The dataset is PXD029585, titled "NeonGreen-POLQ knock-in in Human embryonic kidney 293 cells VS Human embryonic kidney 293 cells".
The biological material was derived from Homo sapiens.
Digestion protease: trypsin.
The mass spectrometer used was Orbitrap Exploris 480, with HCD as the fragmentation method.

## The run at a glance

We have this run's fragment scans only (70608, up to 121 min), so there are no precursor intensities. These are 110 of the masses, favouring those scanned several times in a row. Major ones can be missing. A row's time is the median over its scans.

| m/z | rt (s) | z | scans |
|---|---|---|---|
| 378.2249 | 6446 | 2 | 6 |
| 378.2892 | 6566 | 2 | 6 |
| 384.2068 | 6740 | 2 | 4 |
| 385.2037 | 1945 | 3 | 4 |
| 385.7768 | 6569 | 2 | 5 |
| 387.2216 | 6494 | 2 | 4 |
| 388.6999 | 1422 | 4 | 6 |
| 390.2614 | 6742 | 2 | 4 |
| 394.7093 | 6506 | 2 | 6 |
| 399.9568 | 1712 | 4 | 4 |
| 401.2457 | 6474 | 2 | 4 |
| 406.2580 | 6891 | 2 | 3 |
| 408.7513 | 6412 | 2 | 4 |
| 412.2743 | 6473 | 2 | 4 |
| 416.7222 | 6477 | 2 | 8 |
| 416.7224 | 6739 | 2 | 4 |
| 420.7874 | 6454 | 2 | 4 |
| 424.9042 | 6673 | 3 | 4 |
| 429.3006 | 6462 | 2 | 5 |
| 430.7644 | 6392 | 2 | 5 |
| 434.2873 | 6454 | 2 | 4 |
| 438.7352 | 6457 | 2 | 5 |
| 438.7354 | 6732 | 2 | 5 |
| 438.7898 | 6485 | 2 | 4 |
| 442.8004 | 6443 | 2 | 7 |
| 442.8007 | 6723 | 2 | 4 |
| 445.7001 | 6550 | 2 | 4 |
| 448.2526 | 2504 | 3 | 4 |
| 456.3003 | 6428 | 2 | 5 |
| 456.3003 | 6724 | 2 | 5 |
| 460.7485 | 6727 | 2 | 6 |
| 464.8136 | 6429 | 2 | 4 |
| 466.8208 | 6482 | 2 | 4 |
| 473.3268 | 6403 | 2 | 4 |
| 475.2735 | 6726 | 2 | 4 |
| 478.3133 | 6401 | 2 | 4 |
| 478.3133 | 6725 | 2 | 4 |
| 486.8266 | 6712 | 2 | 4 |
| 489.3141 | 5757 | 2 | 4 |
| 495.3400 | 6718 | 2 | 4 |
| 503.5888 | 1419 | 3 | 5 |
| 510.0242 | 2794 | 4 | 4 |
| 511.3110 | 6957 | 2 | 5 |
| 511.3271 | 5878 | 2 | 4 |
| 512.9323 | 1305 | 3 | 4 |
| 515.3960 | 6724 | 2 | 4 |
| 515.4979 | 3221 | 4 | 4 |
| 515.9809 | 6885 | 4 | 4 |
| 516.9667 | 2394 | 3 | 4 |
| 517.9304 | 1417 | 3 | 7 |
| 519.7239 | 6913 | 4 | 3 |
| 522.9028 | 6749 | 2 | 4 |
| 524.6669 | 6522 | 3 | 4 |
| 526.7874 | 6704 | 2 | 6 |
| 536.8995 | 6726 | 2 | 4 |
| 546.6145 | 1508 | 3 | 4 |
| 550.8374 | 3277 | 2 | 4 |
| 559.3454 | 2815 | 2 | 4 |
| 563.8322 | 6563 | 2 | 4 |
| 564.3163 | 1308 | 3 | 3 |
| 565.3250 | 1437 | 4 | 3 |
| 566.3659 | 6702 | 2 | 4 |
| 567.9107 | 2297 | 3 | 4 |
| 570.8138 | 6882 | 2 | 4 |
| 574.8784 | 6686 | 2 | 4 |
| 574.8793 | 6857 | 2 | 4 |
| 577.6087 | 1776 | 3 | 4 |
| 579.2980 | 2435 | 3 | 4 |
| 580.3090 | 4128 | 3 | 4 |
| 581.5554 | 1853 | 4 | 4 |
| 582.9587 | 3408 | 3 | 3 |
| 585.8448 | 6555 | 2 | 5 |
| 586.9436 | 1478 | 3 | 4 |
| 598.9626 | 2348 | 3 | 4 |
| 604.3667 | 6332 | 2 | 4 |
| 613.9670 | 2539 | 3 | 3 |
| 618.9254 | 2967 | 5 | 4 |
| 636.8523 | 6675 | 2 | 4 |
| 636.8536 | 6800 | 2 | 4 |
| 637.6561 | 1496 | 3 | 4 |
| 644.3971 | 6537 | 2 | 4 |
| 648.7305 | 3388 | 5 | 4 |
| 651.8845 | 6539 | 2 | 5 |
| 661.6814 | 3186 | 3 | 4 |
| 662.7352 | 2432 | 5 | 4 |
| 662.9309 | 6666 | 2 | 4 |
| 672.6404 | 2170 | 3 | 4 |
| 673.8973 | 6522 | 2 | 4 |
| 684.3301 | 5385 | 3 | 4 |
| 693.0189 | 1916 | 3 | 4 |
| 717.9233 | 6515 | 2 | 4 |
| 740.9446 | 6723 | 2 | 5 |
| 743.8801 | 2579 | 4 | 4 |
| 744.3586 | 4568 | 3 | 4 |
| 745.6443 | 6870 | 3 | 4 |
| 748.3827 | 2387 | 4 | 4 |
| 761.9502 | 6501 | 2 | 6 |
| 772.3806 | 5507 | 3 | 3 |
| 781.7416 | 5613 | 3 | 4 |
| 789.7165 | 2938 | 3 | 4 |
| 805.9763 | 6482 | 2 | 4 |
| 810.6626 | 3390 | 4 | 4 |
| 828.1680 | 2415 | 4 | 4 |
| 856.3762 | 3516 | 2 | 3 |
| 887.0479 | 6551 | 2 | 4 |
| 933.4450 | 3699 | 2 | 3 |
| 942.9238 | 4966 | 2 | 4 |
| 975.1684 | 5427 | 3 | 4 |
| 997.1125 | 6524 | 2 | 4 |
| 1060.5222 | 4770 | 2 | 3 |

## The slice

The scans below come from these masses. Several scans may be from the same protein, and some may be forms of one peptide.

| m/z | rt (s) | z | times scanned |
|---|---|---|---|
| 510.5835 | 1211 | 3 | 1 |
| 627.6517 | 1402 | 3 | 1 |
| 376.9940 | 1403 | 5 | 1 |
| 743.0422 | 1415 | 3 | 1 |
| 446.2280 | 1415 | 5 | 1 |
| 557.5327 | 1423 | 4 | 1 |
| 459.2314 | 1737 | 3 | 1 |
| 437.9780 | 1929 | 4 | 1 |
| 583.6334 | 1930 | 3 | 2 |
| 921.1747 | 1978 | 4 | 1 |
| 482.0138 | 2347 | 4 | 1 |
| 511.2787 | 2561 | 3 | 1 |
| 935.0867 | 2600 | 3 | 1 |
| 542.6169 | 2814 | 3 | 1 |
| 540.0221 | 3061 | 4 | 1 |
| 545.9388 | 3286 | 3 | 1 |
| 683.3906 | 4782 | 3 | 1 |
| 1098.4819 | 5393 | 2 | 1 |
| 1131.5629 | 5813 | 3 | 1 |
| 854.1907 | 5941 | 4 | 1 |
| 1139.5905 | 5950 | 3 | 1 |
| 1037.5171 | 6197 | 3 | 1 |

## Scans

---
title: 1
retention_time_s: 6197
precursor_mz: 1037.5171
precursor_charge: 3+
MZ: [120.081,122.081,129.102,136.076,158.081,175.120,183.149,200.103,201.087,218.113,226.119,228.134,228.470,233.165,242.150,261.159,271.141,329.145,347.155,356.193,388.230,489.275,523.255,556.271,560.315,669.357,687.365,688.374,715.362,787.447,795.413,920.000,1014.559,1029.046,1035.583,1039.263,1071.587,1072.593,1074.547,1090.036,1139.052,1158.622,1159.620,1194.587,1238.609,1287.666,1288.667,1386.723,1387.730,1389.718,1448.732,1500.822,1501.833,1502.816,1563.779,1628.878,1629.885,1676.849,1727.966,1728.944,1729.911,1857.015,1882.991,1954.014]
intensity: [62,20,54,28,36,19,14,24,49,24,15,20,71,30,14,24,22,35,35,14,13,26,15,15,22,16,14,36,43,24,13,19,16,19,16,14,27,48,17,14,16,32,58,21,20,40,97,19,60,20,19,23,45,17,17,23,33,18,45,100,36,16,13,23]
Top hit: LFFDLAQEEENVLDAEFLKNELDNVR (0.60)
From: E3 ubiquitin-protein ligase TRAIP (TRAIP, Q9BWF2), if the peptide is right
Annotated peaks: 175.120: y1 +R, 388.230: y3 +NV, 261.159: b2 +LF, 523.255: b4 +FD, 715.362: y12-H2O²⁺, 233.165: a2, 120.081: Imm-F

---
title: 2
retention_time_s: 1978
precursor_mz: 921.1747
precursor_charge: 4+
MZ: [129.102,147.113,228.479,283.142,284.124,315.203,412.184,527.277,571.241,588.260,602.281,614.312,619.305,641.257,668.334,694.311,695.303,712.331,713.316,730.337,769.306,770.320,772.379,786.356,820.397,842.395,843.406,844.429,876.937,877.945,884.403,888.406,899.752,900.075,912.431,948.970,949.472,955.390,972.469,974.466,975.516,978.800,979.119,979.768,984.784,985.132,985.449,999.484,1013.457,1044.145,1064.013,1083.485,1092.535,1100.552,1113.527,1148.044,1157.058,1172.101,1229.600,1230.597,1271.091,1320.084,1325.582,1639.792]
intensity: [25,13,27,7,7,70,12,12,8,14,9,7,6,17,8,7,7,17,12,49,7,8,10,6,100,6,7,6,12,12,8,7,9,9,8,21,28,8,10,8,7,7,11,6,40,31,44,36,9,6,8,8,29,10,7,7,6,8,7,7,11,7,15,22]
Top hit: AAKEDSQPGEQNDQGETGSLPGQQEKEASASPDPAK (0.99)
From: Zinc finger and BTB domain-containing protein 40 (ZBTB40, Q9NUA8)
Annotated peaks: 147.113: y1 +K, 315.203: y3 +PA, 527.277: y5 +PD, 614.312: y6 +S, 772.379: y8 +SA, 843.406: y9 +A, 972.469: y10 +E, 1100.552: y11 +K, 1229.600: y12 +E, 1639.792: y16, 820.397: y16²⁺, 876.937: y17²⁺ +L, 948.970: y19²⁺ +GS, 999.484: y20²⁺ +T, 1064.013: y21²⁺ +E, 1092.535: y22²⁺ +G, 1271.091: y25²⁺ +NDQ, 984.784: y29³⁺, 602.281: b6, 730.337: b7 +Q, 884.403: b9 +PG, 1013.457: b10 +E, 129.102: y1-H2O, 668.334: y7-NH3, 1148.044: y23-NH3²⁺, 712.331: b7-H2O, 713.316: b7-NH3, 283.142: int(QPG), 284.124: int(PGE), 412.184: int(QPGE), 949.472: y19²⁺ isotope, 1230.597: y12 isotope

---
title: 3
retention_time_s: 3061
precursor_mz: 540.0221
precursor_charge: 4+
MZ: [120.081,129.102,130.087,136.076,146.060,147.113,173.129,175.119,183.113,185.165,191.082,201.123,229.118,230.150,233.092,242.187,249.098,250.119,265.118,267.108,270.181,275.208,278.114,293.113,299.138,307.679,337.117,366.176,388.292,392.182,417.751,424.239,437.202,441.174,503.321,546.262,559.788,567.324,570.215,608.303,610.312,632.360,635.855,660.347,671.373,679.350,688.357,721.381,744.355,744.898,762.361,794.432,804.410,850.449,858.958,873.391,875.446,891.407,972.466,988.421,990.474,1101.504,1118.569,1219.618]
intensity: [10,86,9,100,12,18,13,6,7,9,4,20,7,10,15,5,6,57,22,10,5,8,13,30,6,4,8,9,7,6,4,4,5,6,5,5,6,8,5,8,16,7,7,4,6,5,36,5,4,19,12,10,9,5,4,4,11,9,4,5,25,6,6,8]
Top hit: NYYEVLGVTKDAGDEDLKK (0.99)
From: DnaJ homolog subfamily B member 14 (DNAJB14, Q8TBM8)
Annotated peaks: 147.113: y1 +K, 275.208: y2 +K, 388.292: y3 +L, 503.321: y4 +D, 632.360: y5 +E, 804.410: y7 +GD, 875.446: y8 +A, 990.474: y9 +D, 1118.569: y10 +K, 559.788: y10²⁺, 1219.618: y11 +T, 610.312: y11²⁺, 688.357: y13²⁺ +GV, 744.898: y14²⁺ +L, 794.432: y15²⁺ +V, 858.958: y16²⁺ +E, 278.114: b2 +NY, 441.174: b3 +Y, 570.215: b4 +E, 129.102: y1-H2O, 130.087: y1-NH3, 307.679: y5-H2O²⁺, 972.466: y9-H2O, 679.350: y13-H2O²⁺, 850.449: y16-NH3²⁺, 250.119: a2, 173.129: int(VT-CO), 183.113: int(VT-H2O), 201.123: int(VT), 229.118: int(EV), 230.150: int(TK), 242.187: int(LK), 265.118: int(YE-CO), 270.181: int(VLG), 293.113: int(YE), 392.182: int(YEV), 136.076: Imm-Y
Likely co-fragmented peptide: EHVLELENSKGPSLASLEGEEDKGK (5+), giving 267.108: b2, 366.176: b3, 608.303: b5, 762.361: y7, 891.407: y8

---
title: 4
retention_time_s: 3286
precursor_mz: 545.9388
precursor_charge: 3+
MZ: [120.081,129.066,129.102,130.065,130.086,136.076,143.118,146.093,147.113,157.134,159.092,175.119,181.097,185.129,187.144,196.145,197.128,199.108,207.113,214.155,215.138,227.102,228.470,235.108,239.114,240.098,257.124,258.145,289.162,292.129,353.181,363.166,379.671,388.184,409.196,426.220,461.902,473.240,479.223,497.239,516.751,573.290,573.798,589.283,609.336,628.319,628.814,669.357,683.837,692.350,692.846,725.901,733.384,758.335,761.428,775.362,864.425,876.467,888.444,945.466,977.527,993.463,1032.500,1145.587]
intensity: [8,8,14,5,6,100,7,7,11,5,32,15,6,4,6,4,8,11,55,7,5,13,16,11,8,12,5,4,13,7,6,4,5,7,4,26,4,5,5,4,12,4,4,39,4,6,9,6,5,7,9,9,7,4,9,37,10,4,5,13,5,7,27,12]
Top hit: AYQQLSGLWYHNR (0.99)
From: Zinc finger and BTB domain-containing protein 40 (ZBTB40, Q9NUA8)
Annotated peaks: 175.119: y1 +R, 289.162: y2 +N, 426.220: y3 +H, 589.283: y4 +Y, 775.362: y5 +W, 388.184: y5²⁺, 888.444: y6 +L, 945.466: y7 +G, 473.240: y7²⁺, 1032.500: y8 +S, 516.751: y8²⁺, 1145.587: y9 +L, 573.290: y9²⁺, 235.108: b2 +AY, 363.166: b3 +Q, 409.196: y3-NH3, 758.335: y5-NH3, 379.671: y5-NH3²⁺, 628.319: y10-H2O²⁺, 628.814: y10-NH3²⁺, 692.350: y11-H2O²⁺, 692.846: y11-NH3²⁺, 207.113: a2, 257.124: int(QQ), 258.145: int(LSG), 292.129: int(YQ), 136.076: Imm-Y, 159.092: Imm-W

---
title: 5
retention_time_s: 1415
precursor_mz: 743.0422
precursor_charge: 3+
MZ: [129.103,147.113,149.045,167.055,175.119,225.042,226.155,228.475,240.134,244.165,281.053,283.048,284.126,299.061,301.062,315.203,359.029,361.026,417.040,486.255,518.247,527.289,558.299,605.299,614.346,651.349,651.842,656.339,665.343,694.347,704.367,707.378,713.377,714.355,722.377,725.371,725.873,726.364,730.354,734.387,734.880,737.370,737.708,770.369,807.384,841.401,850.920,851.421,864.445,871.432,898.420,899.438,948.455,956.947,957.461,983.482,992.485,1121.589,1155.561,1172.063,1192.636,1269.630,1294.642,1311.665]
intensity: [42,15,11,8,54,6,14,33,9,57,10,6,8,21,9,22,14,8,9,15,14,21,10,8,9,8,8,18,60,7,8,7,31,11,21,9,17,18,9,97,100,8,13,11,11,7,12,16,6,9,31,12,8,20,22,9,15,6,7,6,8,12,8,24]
Top hit: KELDKHQLEAHGAGGEPDAPK (0.99)
From: Zinc finger and BTB domain-containing protein 40 (ZBTB40, Q9NUA8)
Annotated peaks: 147.113: y1 +K, 244.165: y2 +P, 315.203: y3 +A, 527.289: y5 +PD, 770.369: y8 +GGE, 841.401: y9 +A, 898.420: y10 +G, 518.247: y11²⁺ +H, 807.384: y16²⁺, 871.432: y17²⁺ +K, 486.255: b4, 614.346: b5 +K, 1121.589: b9, 1192.636: b10 +A, 665.343: b11²⁺ +H, 850.920: b16²⁺, 899.438: b17²⁺ +P, 956.947: b18²⁺ +D, 992.485: b19²⁺ +A, 129.103: y1-H2O, 226.155: y2-H2O, 730.354: y15-NH3²⁺, 240.134: b2-H2O, 734.387: b6-NH3, 1311.665: b11-H2O, 656.339: b11-H2O²⁺, 948.455: b18-NH3²⁺, 983.482: b19-H2O²⁺, 737.370: p-NH3³⁺, 284.126: int(GEP), 737.708: p-NH3³⁺ isotope, 851.421: b16²⁺ isotope

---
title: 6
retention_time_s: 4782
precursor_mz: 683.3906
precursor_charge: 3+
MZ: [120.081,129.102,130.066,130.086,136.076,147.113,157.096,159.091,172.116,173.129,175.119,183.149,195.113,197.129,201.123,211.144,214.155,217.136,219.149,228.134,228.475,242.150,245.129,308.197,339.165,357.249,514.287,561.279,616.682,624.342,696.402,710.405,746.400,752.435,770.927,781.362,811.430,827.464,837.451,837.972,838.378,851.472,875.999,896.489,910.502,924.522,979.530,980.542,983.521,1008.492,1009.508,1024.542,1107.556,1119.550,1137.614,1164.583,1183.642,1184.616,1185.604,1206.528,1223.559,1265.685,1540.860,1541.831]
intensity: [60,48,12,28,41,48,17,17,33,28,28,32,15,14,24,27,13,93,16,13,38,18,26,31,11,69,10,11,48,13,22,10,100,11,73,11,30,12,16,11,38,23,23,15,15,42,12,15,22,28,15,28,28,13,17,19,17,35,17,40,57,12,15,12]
Top hit: ISPPLPFLSLSGGGPRDPLK (0.99)
From: Cytoplasmic polyadenylation element-binding protein 1 (CPEB1, Q9BZB8)
Annotated peaks: 147.113: y1 +K, 357.249: y3 +PL, 896.489: y9, 983.521: y10 +S, 1183.642: y12 +SL, 1540.860: y15 +PFL, 770.927: y15²⁺, 827.464: y16²⁺ +L, 875.999: y17²⁺ +P, 924.522: y18²⁺ +P, 616.682: y18³⁺, 201.123: b2 +IS, 752.435: b7, 129.102: y1-H2O, 130.086: y1-NH3, 837.451: b17-H2O²⁺, 173.129: a2, 308.197: int(PPL), 120.081: Imm-F

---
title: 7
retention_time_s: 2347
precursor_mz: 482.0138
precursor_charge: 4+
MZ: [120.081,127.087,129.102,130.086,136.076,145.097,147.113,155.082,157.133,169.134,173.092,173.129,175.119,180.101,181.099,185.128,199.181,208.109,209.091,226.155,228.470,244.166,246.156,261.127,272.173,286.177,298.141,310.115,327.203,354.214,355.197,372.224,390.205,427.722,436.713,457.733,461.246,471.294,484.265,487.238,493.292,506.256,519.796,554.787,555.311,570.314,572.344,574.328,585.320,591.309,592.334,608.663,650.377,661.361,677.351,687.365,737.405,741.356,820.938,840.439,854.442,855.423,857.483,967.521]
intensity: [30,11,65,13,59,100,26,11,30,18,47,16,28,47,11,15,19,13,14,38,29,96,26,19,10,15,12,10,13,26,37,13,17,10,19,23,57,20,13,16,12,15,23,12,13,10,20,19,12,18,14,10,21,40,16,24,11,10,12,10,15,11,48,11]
Top hit: TALLDRKPEDVDTVQPK (0.99)
From: Zinc finger and BTB domain-containing protein 40 (ZBTB40, Q9NUA8)
Annotated peaks: 147.113: y1 +K, 244.166: y2 +P, 372.224: y3 +Q, 471.294: y4 +V, 572.344: y5 +T, 687.365: y6 +D, 608.663: y16³⁺, 173.092: b2 +TA, 286.177: b3 +L, 570.314: b10²⁺, 677.351: b12²⁺ +VD, 129.102: y1-H2O, 130.086: y1-NH3, 226.155: y2-H2O, 354.214: y3-H2O, 355.197: y3-NH3, 555.311: y5-NH3, 155.082: b2-H2O, 145.097: a2
Likely co-fragmented peptide: LM(ox)TPKPVSIATNR (3+), giving 175.119: y1, 261.127: b2, 461.246: y4, 574.328: y5, 661.361: y6, 857.483: y8

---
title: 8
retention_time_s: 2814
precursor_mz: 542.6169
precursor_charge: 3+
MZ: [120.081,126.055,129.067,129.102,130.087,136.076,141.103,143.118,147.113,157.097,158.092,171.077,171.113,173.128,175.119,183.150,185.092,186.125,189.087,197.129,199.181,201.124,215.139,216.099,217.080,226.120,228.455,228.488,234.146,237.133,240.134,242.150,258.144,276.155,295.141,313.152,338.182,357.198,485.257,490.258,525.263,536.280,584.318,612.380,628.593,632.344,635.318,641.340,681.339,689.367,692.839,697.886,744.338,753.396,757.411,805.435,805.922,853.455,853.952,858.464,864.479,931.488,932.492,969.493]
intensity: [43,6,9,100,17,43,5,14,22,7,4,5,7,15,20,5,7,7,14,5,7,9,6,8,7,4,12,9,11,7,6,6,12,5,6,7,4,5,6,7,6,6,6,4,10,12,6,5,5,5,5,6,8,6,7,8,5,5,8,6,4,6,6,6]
Top hit: IKDYHSYMLQISK (0.90)
From: STAGA complex 65 subunit gamma (SUPT7L, O94864)
Annotated peaks: 147.113: y1 +K, 234.146: y2 +S, 969.493: y8, 485.257: y8²⁺, 635.318: y10²⁺ +YH, 692.839: y11²⁺ +D, 129.102: y1-H2O, 130.087: y1-NH3, 864.479: y7-H2O, 136.076: Imm-Y

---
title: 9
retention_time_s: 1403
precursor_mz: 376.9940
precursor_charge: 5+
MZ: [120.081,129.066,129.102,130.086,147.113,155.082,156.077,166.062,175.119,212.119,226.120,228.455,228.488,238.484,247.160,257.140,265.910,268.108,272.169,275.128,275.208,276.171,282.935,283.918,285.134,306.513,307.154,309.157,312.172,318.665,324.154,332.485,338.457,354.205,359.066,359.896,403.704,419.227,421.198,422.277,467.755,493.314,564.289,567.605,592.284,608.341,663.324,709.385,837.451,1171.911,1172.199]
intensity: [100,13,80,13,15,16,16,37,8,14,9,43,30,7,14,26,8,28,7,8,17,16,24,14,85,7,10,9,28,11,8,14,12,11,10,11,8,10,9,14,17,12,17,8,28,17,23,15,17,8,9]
Top hit: FHPDKNHAPGATDAFKK (0.99)
From: DnaJ homolog subfamily B member 14 (DNAJB14, Q8TBM8)
Annotated peaks: 147.113: y1 +K, 275.208: y2 +K, 422.277: y3 +F, 493.314: y4 +A, 247.160: y4²⁺, 608.341: y5 +D, 709.385: y6 +T, 837.451: y8 +GA, 419.227: y8²⁺, 467.755: y9²⁺ +P, 312.172: y9³⁺, 285.134: b2 +FH, 129.102: y1-H2O, 130.086: y1-NH3, 257.140: a2, 129.066: int(GA), 155.082: int(PG), 226.120: int(APG), 276.171: int(FK), 592.284: int(PDKNH), 663.324: int(PDKNHA), 120.081: Imm-F

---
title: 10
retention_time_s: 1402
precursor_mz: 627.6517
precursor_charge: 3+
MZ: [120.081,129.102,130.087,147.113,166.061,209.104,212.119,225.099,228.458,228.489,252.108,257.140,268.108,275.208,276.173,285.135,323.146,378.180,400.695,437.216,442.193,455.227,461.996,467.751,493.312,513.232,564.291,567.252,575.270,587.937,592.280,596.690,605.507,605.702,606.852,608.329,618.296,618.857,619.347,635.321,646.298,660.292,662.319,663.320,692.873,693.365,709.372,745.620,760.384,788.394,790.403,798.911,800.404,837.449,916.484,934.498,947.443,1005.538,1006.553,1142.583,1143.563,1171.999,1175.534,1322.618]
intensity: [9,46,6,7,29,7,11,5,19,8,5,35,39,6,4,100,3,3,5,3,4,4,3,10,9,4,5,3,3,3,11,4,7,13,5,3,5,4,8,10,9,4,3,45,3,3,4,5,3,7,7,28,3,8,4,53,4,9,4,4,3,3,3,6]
The same neutral mass as scan 9, in a different charge state and at about the same time. Recurring here: scan 9's b2, y1, y2, y4, y5, y8 and y9²⁺.
Top hit: FHPDKNHAPGATDAFKK (0.99)
From: DnaJ homolog subfamily B member 14 (DNAJB14, Q8TBM8)
Annotated peaks: 147.113: y1 +K, 275.208: y2 +K, 493.312: y4 +AF, 608.329: y5 +D, 837.449: y8 +GAT, 934.498: y9 +P, 467.751: y9²⁺, 1005.538: y10 +A, 1142.583: y11 +H, 692.873: y13²⁺ +KN, 798.911: y15²⁺ +PD, 285.135: b2 +FH, 947.443: b8, 129.102: y1-H2O, 130.087: y1-NH3, 916.484: y9-H2O, 790.403: y15-NH3²⁺, 257.140: a2, 209.104: int(HA), 252.108: int(NH), 276.173: int(FK), 323.146: int(NHA), 442.193: int(PGATD), 455.227: int(PDKN), 513.232: int(PGATDA), 592.280: int(PDKNH), 663.320: int(PDKNHA), 120.081: Imm-F

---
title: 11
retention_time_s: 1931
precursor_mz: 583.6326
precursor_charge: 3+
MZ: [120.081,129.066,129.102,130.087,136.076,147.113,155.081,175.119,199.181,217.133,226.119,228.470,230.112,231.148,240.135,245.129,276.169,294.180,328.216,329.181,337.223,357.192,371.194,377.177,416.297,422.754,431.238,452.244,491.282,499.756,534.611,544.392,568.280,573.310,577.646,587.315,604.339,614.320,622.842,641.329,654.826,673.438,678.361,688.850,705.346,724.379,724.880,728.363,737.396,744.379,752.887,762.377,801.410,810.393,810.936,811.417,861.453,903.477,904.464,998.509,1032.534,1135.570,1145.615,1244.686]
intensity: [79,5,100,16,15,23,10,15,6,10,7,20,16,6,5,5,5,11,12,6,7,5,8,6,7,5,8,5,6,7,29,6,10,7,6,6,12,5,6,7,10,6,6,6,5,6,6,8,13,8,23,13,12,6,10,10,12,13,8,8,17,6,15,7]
Top hit: FPGALQHHVTTEHFK (0.99)
From: Zinc finger and BTB domain-containing protein 40 (ZBTB40, Q9NUA8)
Annotated peaks: 147.113: y1 +K, 294.180: y2 +F, 431.238: y3 +H, 762.377: y6 +TTE, 861.453: y7 +V, 998.509: y8 +H, 499.756: y8²⁺, 1135.570: y9 +H, 568.280: y9²⁺, 688.850: y11²⁺ +LQ, 724.379: y12²⁺ +A, 752.887: y13²⁺ +G, 801.410: y14²⁺ +P, 534.611: y14³⁺, 245.129: b2 +FP, 614.320: b6, 728.363: b13²⁺, 129.102: y1-H2O, 130.087: y1-NH3, 276.169: y2-H2O, 744.379: y6-H2O, 217.133: a2, 226.119: int(PGA), 120.081: Imm-F, 724.880: y12²⁺ isotope

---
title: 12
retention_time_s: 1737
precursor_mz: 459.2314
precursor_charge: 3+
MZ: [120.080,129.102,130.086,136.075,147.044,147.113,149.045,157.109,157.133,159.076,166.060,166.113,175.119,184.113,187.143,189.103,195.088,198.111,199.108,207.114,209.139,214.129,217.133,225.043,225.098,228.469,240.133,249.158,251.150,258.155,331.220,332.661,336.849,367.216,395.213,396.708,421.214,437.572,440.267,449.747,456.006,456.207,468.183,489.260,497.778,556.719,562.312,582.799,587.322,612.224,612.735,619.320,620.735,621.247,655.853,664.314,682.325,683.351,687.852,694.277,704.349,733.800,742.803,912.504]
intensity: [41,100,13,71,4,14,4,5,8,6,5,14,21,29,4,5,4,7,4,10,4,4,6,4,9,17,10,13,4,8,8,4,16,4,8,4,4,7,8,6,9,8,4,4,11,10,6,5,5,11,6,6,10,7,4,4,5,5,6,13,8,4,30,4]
Top hit: M(ox)SFPTLQDHRK (0.90)
From: Zinc finger and BTB domain-containing protein 40 (ZBTB40, Q9NUA8)
Annotated peaks: 147.113: y1 +K, 440.267: y3 +HR, 683.351: y5 +QD, 497.778: y8²⁺ +PTL, 129.102: y1-H2O, 130.086: y1-NH3, 489.260: y8-NH3²⁺, 562.312: y9-H2O²⁺, 120.080: Imm-F

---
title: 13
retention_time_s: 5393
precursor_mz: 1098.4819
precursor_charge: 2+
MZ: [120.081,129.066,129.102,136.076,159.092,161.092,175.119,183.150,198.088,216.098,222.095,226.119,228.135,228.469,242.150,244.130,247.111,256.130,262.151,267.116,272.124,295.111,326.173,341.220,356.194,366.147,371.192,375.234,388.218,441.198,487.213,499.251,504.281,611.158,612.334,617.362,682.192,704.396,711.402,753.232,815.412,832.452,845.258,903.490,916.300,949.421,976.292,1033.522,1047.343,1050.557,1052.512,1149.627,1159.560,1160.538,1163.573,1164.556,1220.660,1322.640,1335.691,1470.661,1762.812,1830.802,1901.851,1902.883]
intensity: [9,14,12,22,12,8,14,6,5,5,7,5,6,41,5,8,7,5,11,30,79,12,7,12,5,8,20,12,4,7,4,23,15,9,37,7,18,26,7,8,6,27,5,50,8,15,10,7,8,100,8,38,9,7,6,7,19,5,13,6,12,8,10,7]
Top hit: unassigned

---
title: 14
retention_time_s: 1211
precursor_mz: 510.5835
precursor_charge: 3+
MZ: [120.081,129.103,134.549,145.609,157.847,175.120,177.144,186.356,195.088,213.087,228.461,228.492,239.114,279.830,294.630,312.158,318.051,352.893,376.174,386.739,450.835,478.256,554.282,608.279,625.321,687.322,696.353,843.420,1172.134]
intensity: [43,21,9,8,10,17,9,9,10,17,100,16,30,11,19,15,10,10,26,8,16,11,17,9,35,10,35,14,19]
Top hit: THHPDVFAAQNHR (0.99)
From: Zinc finger and BTB domain-containing protein 40 (ZBTB40, Q9NUA8)
Annotated peaks: 175.120: y1 +R, 554.282: y4 +QNH, 625.321: y5 +A, 696.353: y6 +A, 843.420: y7 +F, 239.114: b2 +TH, 376.174: b3 +H, 294.630: b5²⁺ +PD, 687.322: b6 +V, 213.087: int(PD), 312.158: int(PDV), 120.081: Imm-F

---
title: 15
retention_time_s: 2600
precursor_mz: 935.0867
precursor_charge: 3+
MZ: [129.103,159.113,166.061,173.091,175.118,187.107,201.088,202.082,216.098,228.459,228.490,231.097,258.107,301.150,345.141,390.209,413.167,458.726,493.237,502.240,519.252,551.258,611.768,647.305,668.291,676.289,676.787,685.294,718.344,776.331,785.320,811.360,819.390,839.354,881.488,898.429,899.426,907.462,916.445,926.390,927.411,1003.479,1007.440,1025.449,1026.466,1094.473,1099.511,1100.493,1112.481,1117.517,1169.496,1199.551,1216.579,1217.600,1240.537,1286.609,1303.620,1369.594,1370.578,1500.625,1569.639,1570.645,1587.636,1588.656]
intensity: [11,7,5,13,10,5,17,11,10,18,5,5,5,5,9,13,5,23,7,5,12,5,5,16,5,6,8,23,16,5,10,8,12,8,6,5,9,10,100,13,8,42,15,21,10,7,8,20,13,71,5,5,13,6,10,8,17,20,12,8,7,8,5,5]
Top hit: AETEEAAHSVSQEMSVNSPTAQESQR (0.99)
From: Zinc finger and BTB domain-containing protein 40 (ZBTB40, Q9NUA8)
Annotated peaks: 175.118: y1 +R, 390.209: y3 +SQ, 519.252: y4 +E, 647.305: y5 +Q, 718.344: y6 +A, 819.390: y7 +T, 916.445: y8 +P, 458.726: y8²⁺, 1003.479: y9 +S, 502.240: y9²⁺, 1117.517: y10 +N, 1216.579: y11 +V, 1303.620: y12 +S, 201.088: b2 +AE, 839.354: b8, 926.390: b9 +S, 1025.449: b10 +V, 1112.481: b11 +S, 1240.537: b12 +Q, 1369.594: b13 +E, 685.294: b13²⁺, 1500.625: b14 +M, 1587.636: b15 +S, 898.429: y8-H2O, 899.426: y8-NH3, 493.237: y9-H2O²⁺, 1099.511: y10-H2O, 1100.493: y10-NH3, 1199.551: y11-NH3, 1286.609: y12-NH3, 413.167: b4-H2O, 1007.440: b10-H2O, 1094.473: b11-H2O, 611.768: b12-H2O²⁺, 676.289: b13-H2O²⁺, 676.787: b13-NH3²⁺, 1569.639: b15-H2O, 1570.645: b15-NH3, 785.320: b15-H2O²⁺, 173.091: a2, 811.360: a8, 159.113: int(SV-CO), 187.107: int(SV), 202.082: int(NS), 216.098: int(SQ), 231.097: int(ET), 258.107: int(QE), 301.150: int(SVN), 345.141: int(SQE)

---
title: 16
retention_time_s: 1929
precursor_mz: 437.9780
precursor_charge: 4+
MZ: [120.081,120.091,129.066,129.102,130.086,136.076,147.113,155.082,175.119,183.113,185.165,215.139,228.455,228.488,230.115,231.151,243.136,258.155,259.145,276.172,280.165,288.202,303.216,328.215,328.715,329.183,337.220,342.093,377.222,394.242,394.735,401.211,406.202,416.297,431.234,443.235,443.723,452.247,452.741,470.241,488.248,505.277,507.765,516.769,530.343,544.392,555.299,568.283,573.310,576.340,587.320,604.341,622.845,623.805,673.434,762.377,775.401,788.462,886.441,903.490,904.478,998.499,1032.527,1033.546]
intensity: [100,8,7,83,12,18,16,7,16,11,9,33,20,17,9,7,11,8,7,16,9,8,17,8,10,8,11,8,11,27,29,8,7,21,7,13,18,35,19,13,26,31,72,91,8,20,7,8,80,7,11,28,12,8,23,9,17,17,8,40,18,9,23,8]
Same neutral mass as scan 11, in a different charge state and at about the same time. The peaks in common include that scan's y1, y3, y6, y8 and y9²⁺.
Top hit: FPGALQHHVTTEHFK (0.90)
From: Zinc finger and BTB domain-containing protein 40 (ZBTB40, Q9NUA8)
Annotated peaks: 147.113: y1 +K, 431.234: y3 +HF, 762.377: y6 +TTE, 998.499: y8 +HV, 568.283: y9²⁺ +H, 401.211: y14⁴⁺, 129.102: y1-H2O, 130.086: y1-NH3, 276.172: y2-H2O, 623.805: y10-NH3²⁺, 120.081: Imm-F

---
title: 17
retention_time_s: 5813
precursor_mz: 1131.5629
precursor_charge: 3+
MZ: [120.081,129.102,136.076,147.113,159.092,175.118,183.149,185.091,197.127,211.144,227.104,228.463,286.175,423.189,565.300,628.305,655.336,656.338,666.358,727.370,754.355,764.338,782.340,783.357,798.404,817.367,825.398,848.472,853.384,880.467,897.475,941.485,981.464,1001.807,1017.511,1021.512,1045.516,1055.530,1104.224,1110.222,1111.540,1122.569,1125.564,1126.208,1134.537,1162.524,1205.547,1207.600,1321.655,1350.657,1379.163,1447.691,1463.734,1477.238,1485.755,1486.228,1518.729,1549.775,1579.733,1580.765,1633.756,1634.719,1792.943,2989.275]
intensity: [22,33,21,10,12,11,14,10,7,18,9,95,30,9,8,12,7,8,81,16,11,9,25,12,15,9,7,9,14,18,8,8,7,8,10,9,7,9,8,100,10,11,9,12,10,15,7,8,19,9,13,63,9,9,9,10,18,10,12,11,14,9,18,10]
Top hit: FEMEQNLRQGVDADINGLRQVLDNLTM(ox)EK (0.90)
From: Keratin, type I cytoskeletal 9 (KRT9, P35527) (or a close relative), a common contaminant
Annotated peaks: 147.113: y1 +K, 423.189: y3 +M(ox)E, 880.467: y15²⁺, 1447.691: b12, 1518.729: b13 +A, 1633.756: b14 +D, 817.367: b14²⁺, 1207.600: b21²⁺, 1321.655: b23²⁺ +LD, 1485.755: b26²⁺ +NLT, 129.102: y1-H2O, 848.472: y15-CH4SO²⁺, 1549.775: y27-H2O²⁺, 1477.238: b26-NH3²⁺, 1110.222: p-CH4SO³⁺, 1125.564: p-H2O³⁺, 120.081: Imm-F

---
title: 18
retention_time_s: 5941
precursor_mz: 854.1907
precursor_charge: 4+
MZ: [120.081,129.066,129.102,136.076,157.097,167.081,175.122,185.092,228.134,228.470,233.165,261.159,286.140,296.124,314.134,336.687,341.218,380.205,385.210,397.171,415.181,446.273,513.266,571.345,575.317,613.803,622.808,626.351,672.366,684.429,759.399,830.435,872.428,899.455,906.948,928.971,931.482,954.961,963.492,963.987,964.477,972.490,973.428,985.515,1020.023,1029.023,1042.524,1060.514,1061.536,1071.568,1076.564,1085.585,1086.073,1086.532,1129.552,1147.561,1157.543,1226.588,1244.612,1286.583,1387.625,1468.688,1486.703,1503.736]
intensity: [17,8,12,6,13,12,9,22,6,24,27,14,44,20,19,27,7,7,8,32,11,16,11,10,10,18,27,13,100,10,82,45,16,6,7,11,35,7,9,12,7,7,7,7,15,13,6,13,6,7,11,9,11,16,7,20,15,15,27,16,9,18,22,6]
Top hit: LFTSEEEHLAETVKEILSIPSETASPEASLR (0.99)
From: Zinc finger and BTB domain-containing protein 40 (ZBTB40, Q9NUA8)
Annotated peaks: 175.122: y1 +R, 446.273: y4 +ASL, 575.317: y5 +E, 672.366: y6 +P, 336.687: y6²⁺, 759.399: y7 +S, 380.205: y7²⁺, 830.435: y8 +A, 931.482: y9 +T, 1060.514: y10 +E, 1147.561: y11 +S, 1244.612: y12 +P, 622.808: y12²⁺, 261.159: b2 +LF, 973.428: b8, 1157.543: b10 +LA, 1286.583: b11 +E, 1387.625: b12 +T, 1486.703: b13 +V, 872.428: b15²⁺ +KE, 928.971: b16²⁺ +I, 985.515: b17²⁺ +L, 1029.023: b18²⁺ +S, 1085.585: b19²⁺ +I, 1042.524: y10-H2O, 1129.552: y11-H2O, 1226.588: y12-H2O, 613.803: y12-H2O²⁺, 1468.688: b13-H2O, 1020.023: b18-H2O²⁺, 1076.564: b19-H2O²⁺, 233.165: a2, 157.097: int(PS-CO), 167.081: int(PS-H2O), 185.092: int(PS), 296.124: int(PSE-H2O), 314.134: int(PSE), 385.210: int(SIPS), 415.181: int(PSET), 120.081: Imm-F

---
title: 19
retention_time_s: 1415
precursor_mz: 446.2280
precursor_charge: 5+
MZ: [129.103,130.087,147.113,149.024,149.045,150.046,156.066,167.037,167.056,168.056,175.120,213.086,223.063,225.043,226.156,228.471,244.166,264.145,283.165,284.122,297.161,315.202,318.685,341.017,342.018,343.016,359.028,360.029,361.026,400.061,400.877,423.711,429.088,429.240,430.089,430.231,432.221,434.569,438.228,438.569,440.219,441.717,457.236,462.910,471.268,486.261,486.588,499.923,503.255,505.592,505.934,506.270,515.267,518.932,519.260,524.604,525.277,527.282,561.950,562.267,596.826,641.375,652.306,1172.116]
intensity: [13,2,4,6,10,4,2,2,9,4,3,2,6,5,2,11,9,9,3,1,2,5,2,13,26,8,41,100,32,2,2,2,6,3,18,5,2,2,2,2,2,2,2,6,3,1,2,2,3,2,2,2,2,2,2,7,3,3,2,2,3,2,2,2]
Same neutral mass as scan 5, in a different charge state and at about the same time. Recurring here: that scan's b4, y1, y2, y3 and y5.
Top hit: KELDKHQLEAHGAGGEPDAPK (0.90)
From: Zinc finger and BTB domain-containing protein 40 (ZBTB40, Q9NUA8)
Annotated peaks: 147.113: y1 +K, 244.166: y2 +P, 315.202: y3 +A, 430.231: y4 +D, 527.282: y5 +P, 264.145: y5²⁺, 486.261: b4, 596.826: b10²⁺, 462.910: b12³⁺ +HG, 486.588: b13³⁺ +A, 505.592: b14³⁺ +G, 524.604: b15³⁺ +G, 129.103: y1-H2O, 130.087: y1-NH3, 226.156: y2-H2O

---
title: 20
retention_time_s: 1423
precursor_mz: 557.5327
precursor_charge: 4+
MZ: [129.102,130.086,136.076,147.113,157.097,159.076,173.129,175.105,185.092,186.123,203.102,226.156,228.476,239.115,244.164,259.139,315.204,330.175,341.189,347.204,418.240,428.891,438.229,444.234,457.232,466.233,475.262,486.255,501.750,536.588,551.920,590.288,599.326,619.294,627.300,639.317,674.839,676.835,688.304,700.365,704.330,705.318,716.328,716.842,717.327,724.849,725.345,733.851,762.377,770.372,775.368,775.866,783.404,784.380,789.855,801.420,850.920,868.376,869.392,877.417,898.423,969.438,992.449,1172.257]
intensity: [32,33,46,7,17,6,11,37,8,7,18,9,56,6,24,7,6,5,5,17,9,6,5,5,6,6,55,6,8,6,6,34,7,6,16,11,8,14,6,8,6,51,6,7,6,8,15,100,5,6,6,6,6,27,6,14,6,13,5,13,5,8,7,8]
The same neutral mass as scan 19, at another charge and at about the same time. Shared peaks include scan 19's b4, y1, y2 and y3.
Top hit: KELDKHQLEAHGAGGEPDAPK (0.90)
From: Zinc finger and BTB domain-containing protein 40 (ZBTB40, Q9NUA8)
Annotated peaks: 147.113: y1 +K, 244.164: y2 +P, 315.204: y3 +A, 770.372: y8, 898.423: y10 +GA, 674.839: y14²⁺, 486.255: b4, 850.920: b16²⁺, 129.102: y1-H2O, 130.086: y1-NH3, 226.156: y2-H2O
Likely co-fragmented peptide: TTNVRQTYDDGAATR (3+), giving 203.102: b2, 347.204: y3, 418.240: y4, 475.262: y5, 590.288: y6, 705.318: y7, 801.420: b7, 868.376: y8

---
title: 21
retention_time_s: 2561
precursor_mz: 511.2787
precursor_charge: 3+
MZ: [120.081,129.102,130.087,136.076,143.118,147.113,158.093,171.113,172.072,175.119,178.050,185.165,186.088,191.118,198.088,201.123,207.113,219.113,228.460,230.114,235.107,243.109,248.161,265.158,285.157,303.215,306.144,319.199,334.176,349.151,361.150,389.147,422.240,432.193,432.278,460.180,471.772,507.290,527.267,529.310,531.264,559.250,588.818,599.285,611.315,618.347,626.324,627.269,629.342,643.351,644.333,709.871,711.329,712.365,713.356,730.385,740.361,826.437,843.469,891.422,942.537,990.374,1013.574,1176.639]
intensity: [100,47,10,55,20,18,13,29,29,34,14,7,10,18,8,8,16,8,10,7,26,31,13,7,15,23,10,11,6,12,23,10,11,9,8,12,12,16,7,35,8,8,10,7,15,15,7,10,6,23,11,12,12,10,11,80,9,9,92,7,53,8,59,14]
Top hit: IGNAYAVLSNPEKR (0.99)
From: DnaJ homolog subfamily B member 14 (DNAJB14, Q8TBM8)
Annotated peaks: 175.119: y1 +R, 303.215: y2 +K, 529.310: y4 +PE, 265.158: y4²⁺, 643.351: y5 +N, 730.385: y6 +S, 843.469: y7 +L, 422.240: y7²⁺, 942.537: y8 +V, 471.772: y8²⁺, 1013.574: y9 +A, 507.290: y9²⁺, 1176.639: y10 +Y, 588.818: y10²⁺, 709.871: y13²⁺ +GNA, 171.113: b2 +IG, 285.157: b3 +N, 158.093: y1-NH3, 626.324: y5-NH3, 713.356: y6-NH3, 826.437: y7-NH3, 143.118: a2, 172.072: int(GN), 186.088: int(NA), 201.123: int(LS), 207.113: int(AY-CO), 235.107: int(AY), 243.109: int(GNA), 306.144: int(AYA), 334.176: int(YAV), 349.151: int(NAY), 136.076: Imm-Y

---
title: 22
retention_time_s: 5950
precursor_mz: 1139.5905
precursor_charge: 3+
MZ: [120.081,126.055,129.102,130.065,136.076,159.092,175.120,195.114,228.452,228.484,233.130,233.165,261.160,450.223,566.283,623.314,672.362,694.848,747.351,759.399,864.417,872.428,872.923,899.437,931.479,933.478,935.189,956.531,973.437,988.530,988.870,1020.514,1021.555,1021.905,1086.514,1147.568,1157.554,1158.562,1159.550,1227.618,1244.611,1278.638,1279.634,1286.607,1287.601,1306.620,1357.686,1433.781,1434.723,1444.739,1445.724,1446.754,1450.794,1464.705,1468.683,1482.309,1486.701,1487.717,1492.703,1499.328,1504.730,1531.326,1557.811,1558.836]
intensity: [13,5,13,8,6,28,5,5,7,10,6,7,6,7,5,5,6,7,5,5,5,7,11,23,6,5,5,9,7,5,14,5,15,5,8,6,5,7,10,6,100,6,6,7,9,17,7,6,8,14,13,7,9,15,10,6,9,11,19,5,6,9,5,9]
Top hit: LFTSEEEHLAETVKEILSIPSETASPEASLR at M+3 (0.99)
From: Zinc finger and BTB domain-containing protein 40 (ZBTB40, Q9NUA8)
Annotated peaks: 175.120: y1 +R, 672.362: y6, 759.399: y7 +S, 931.479: y9 +TA, 1147.568: y11 +SE, 1244.611: y12 +P, 1357.686: y13 +I, 1444.739: y14 +S, 1557.811: y15 +L, 261.160: b2 +LF, 973.437: b8, 1086.514: b9 +L, 1157.554: b10 +A, 1286.607: b11 +E, 1486.701: b13 +TV, 872.428: b15²⁺ +KE, 1468.683: b13-H2O, 1020.514: b18-NH3²⁺, 233.165: a2, 120.081: Imm-F, 872.923: b15²⁺ isotope, 1158.562: b10 isotope, 1287.601: b11 isotope, 1487.717: b13 isotope

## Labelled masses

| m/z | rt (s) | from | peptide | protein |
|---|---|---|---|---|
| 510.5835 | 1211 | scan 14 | THHPDVFAAQNHR | ZBTB40 |
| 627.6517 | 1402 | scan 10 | FHPDKNHAPGATDAFKK | DNAJB14 |
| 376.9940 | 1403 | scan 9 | FHPDKNHAPGATDAFKK | DNAJB14 |
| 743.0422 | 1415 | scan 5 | KELDKHQLEAHGAGGEPDAPK | ZBTB40 |
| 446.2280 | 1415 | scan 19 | KELDKHQLEAHGAGGEPDAPK | ZBTB40 |
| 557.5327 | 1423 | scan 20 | KELDKHQLEAHGAGGEPDAPK | ZBTB40 |
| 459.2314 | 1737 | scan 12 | M(ox)SFPTLQDHRK | ZBTB40 |
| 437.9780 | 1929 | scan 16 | FPGALQHHVTTEHFK | ZBTB40 |
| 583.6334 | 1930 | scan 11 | FPGALQHHVTTEHFK | ZBTB40 |
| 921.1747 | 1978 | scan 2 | AAKEDSQPGEQNDQGETGSLPGQQEKEASASPDPAK | ZBTB40 |
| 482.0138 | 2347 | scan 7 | TALLDRKPEDVDTVQPK | ZBTB40 |
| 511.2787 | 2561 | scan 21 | IGNAYAVLSNPEKR | DNAJB14 |
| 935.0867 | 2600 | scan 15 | AETEEAAHSVSQEMSVNSPTAQESQR | ZBTB40 |
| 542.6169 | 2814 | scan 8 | IKDYHSYMLQISK | SUPT7L |
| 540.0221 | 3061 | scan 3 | NYYEVLGVTKDAGDEDLKK | DNAJB14 |
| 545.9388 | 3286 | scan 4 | AYQQLSGLWYHNR | ZBTB40 |
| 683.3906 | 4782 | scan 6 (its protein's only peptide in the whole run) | ISPPLPFLSLSGGGPRDPLK | CPEB1 (rests on one peptide) |
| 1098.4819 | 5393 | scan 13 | no label | - |
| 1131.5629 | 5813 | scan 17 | FEMEQNLRQGVDADINGLRQVLDNLTM(ox)EK | KRT9 (or a close relative), a contaminant |
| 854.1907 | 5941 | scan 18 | LFTSEEEHLAETVKEILSIPSETASPEASLR | ZBTB40 |
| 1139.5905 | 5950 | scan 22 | LFTSEEEHLAETVKEILSIPSETASPEASLR at M+3 | ZBTB40 |
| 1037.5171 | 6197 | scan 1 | LFFDLAQEEENVLDAEFLKNELDNVR (uncertain) | TRAIP, if the peptide is right |

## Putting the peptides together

- Scans 2, 4, 5, 7, 11, 12, 14, 15, 16, 18, 19, 20 and 22: 9 peptides of Zinc finger and BTB domain-containing protein 40 (ZBTB40, Q9NUA8). These scans cover residues 173-198, 325-341, 597-627, 698-733, 779-799, 957-967, 1014-1039 and 1115-1129 of its 1239 residues.
- Scans 3, 9, 10 and 21: 3 peptides of DnaJ homolog subfamily B member 14 (DNAJB14, Q8TBM8). These scans cover residues 108-126 and 135-165 of its 379 residues.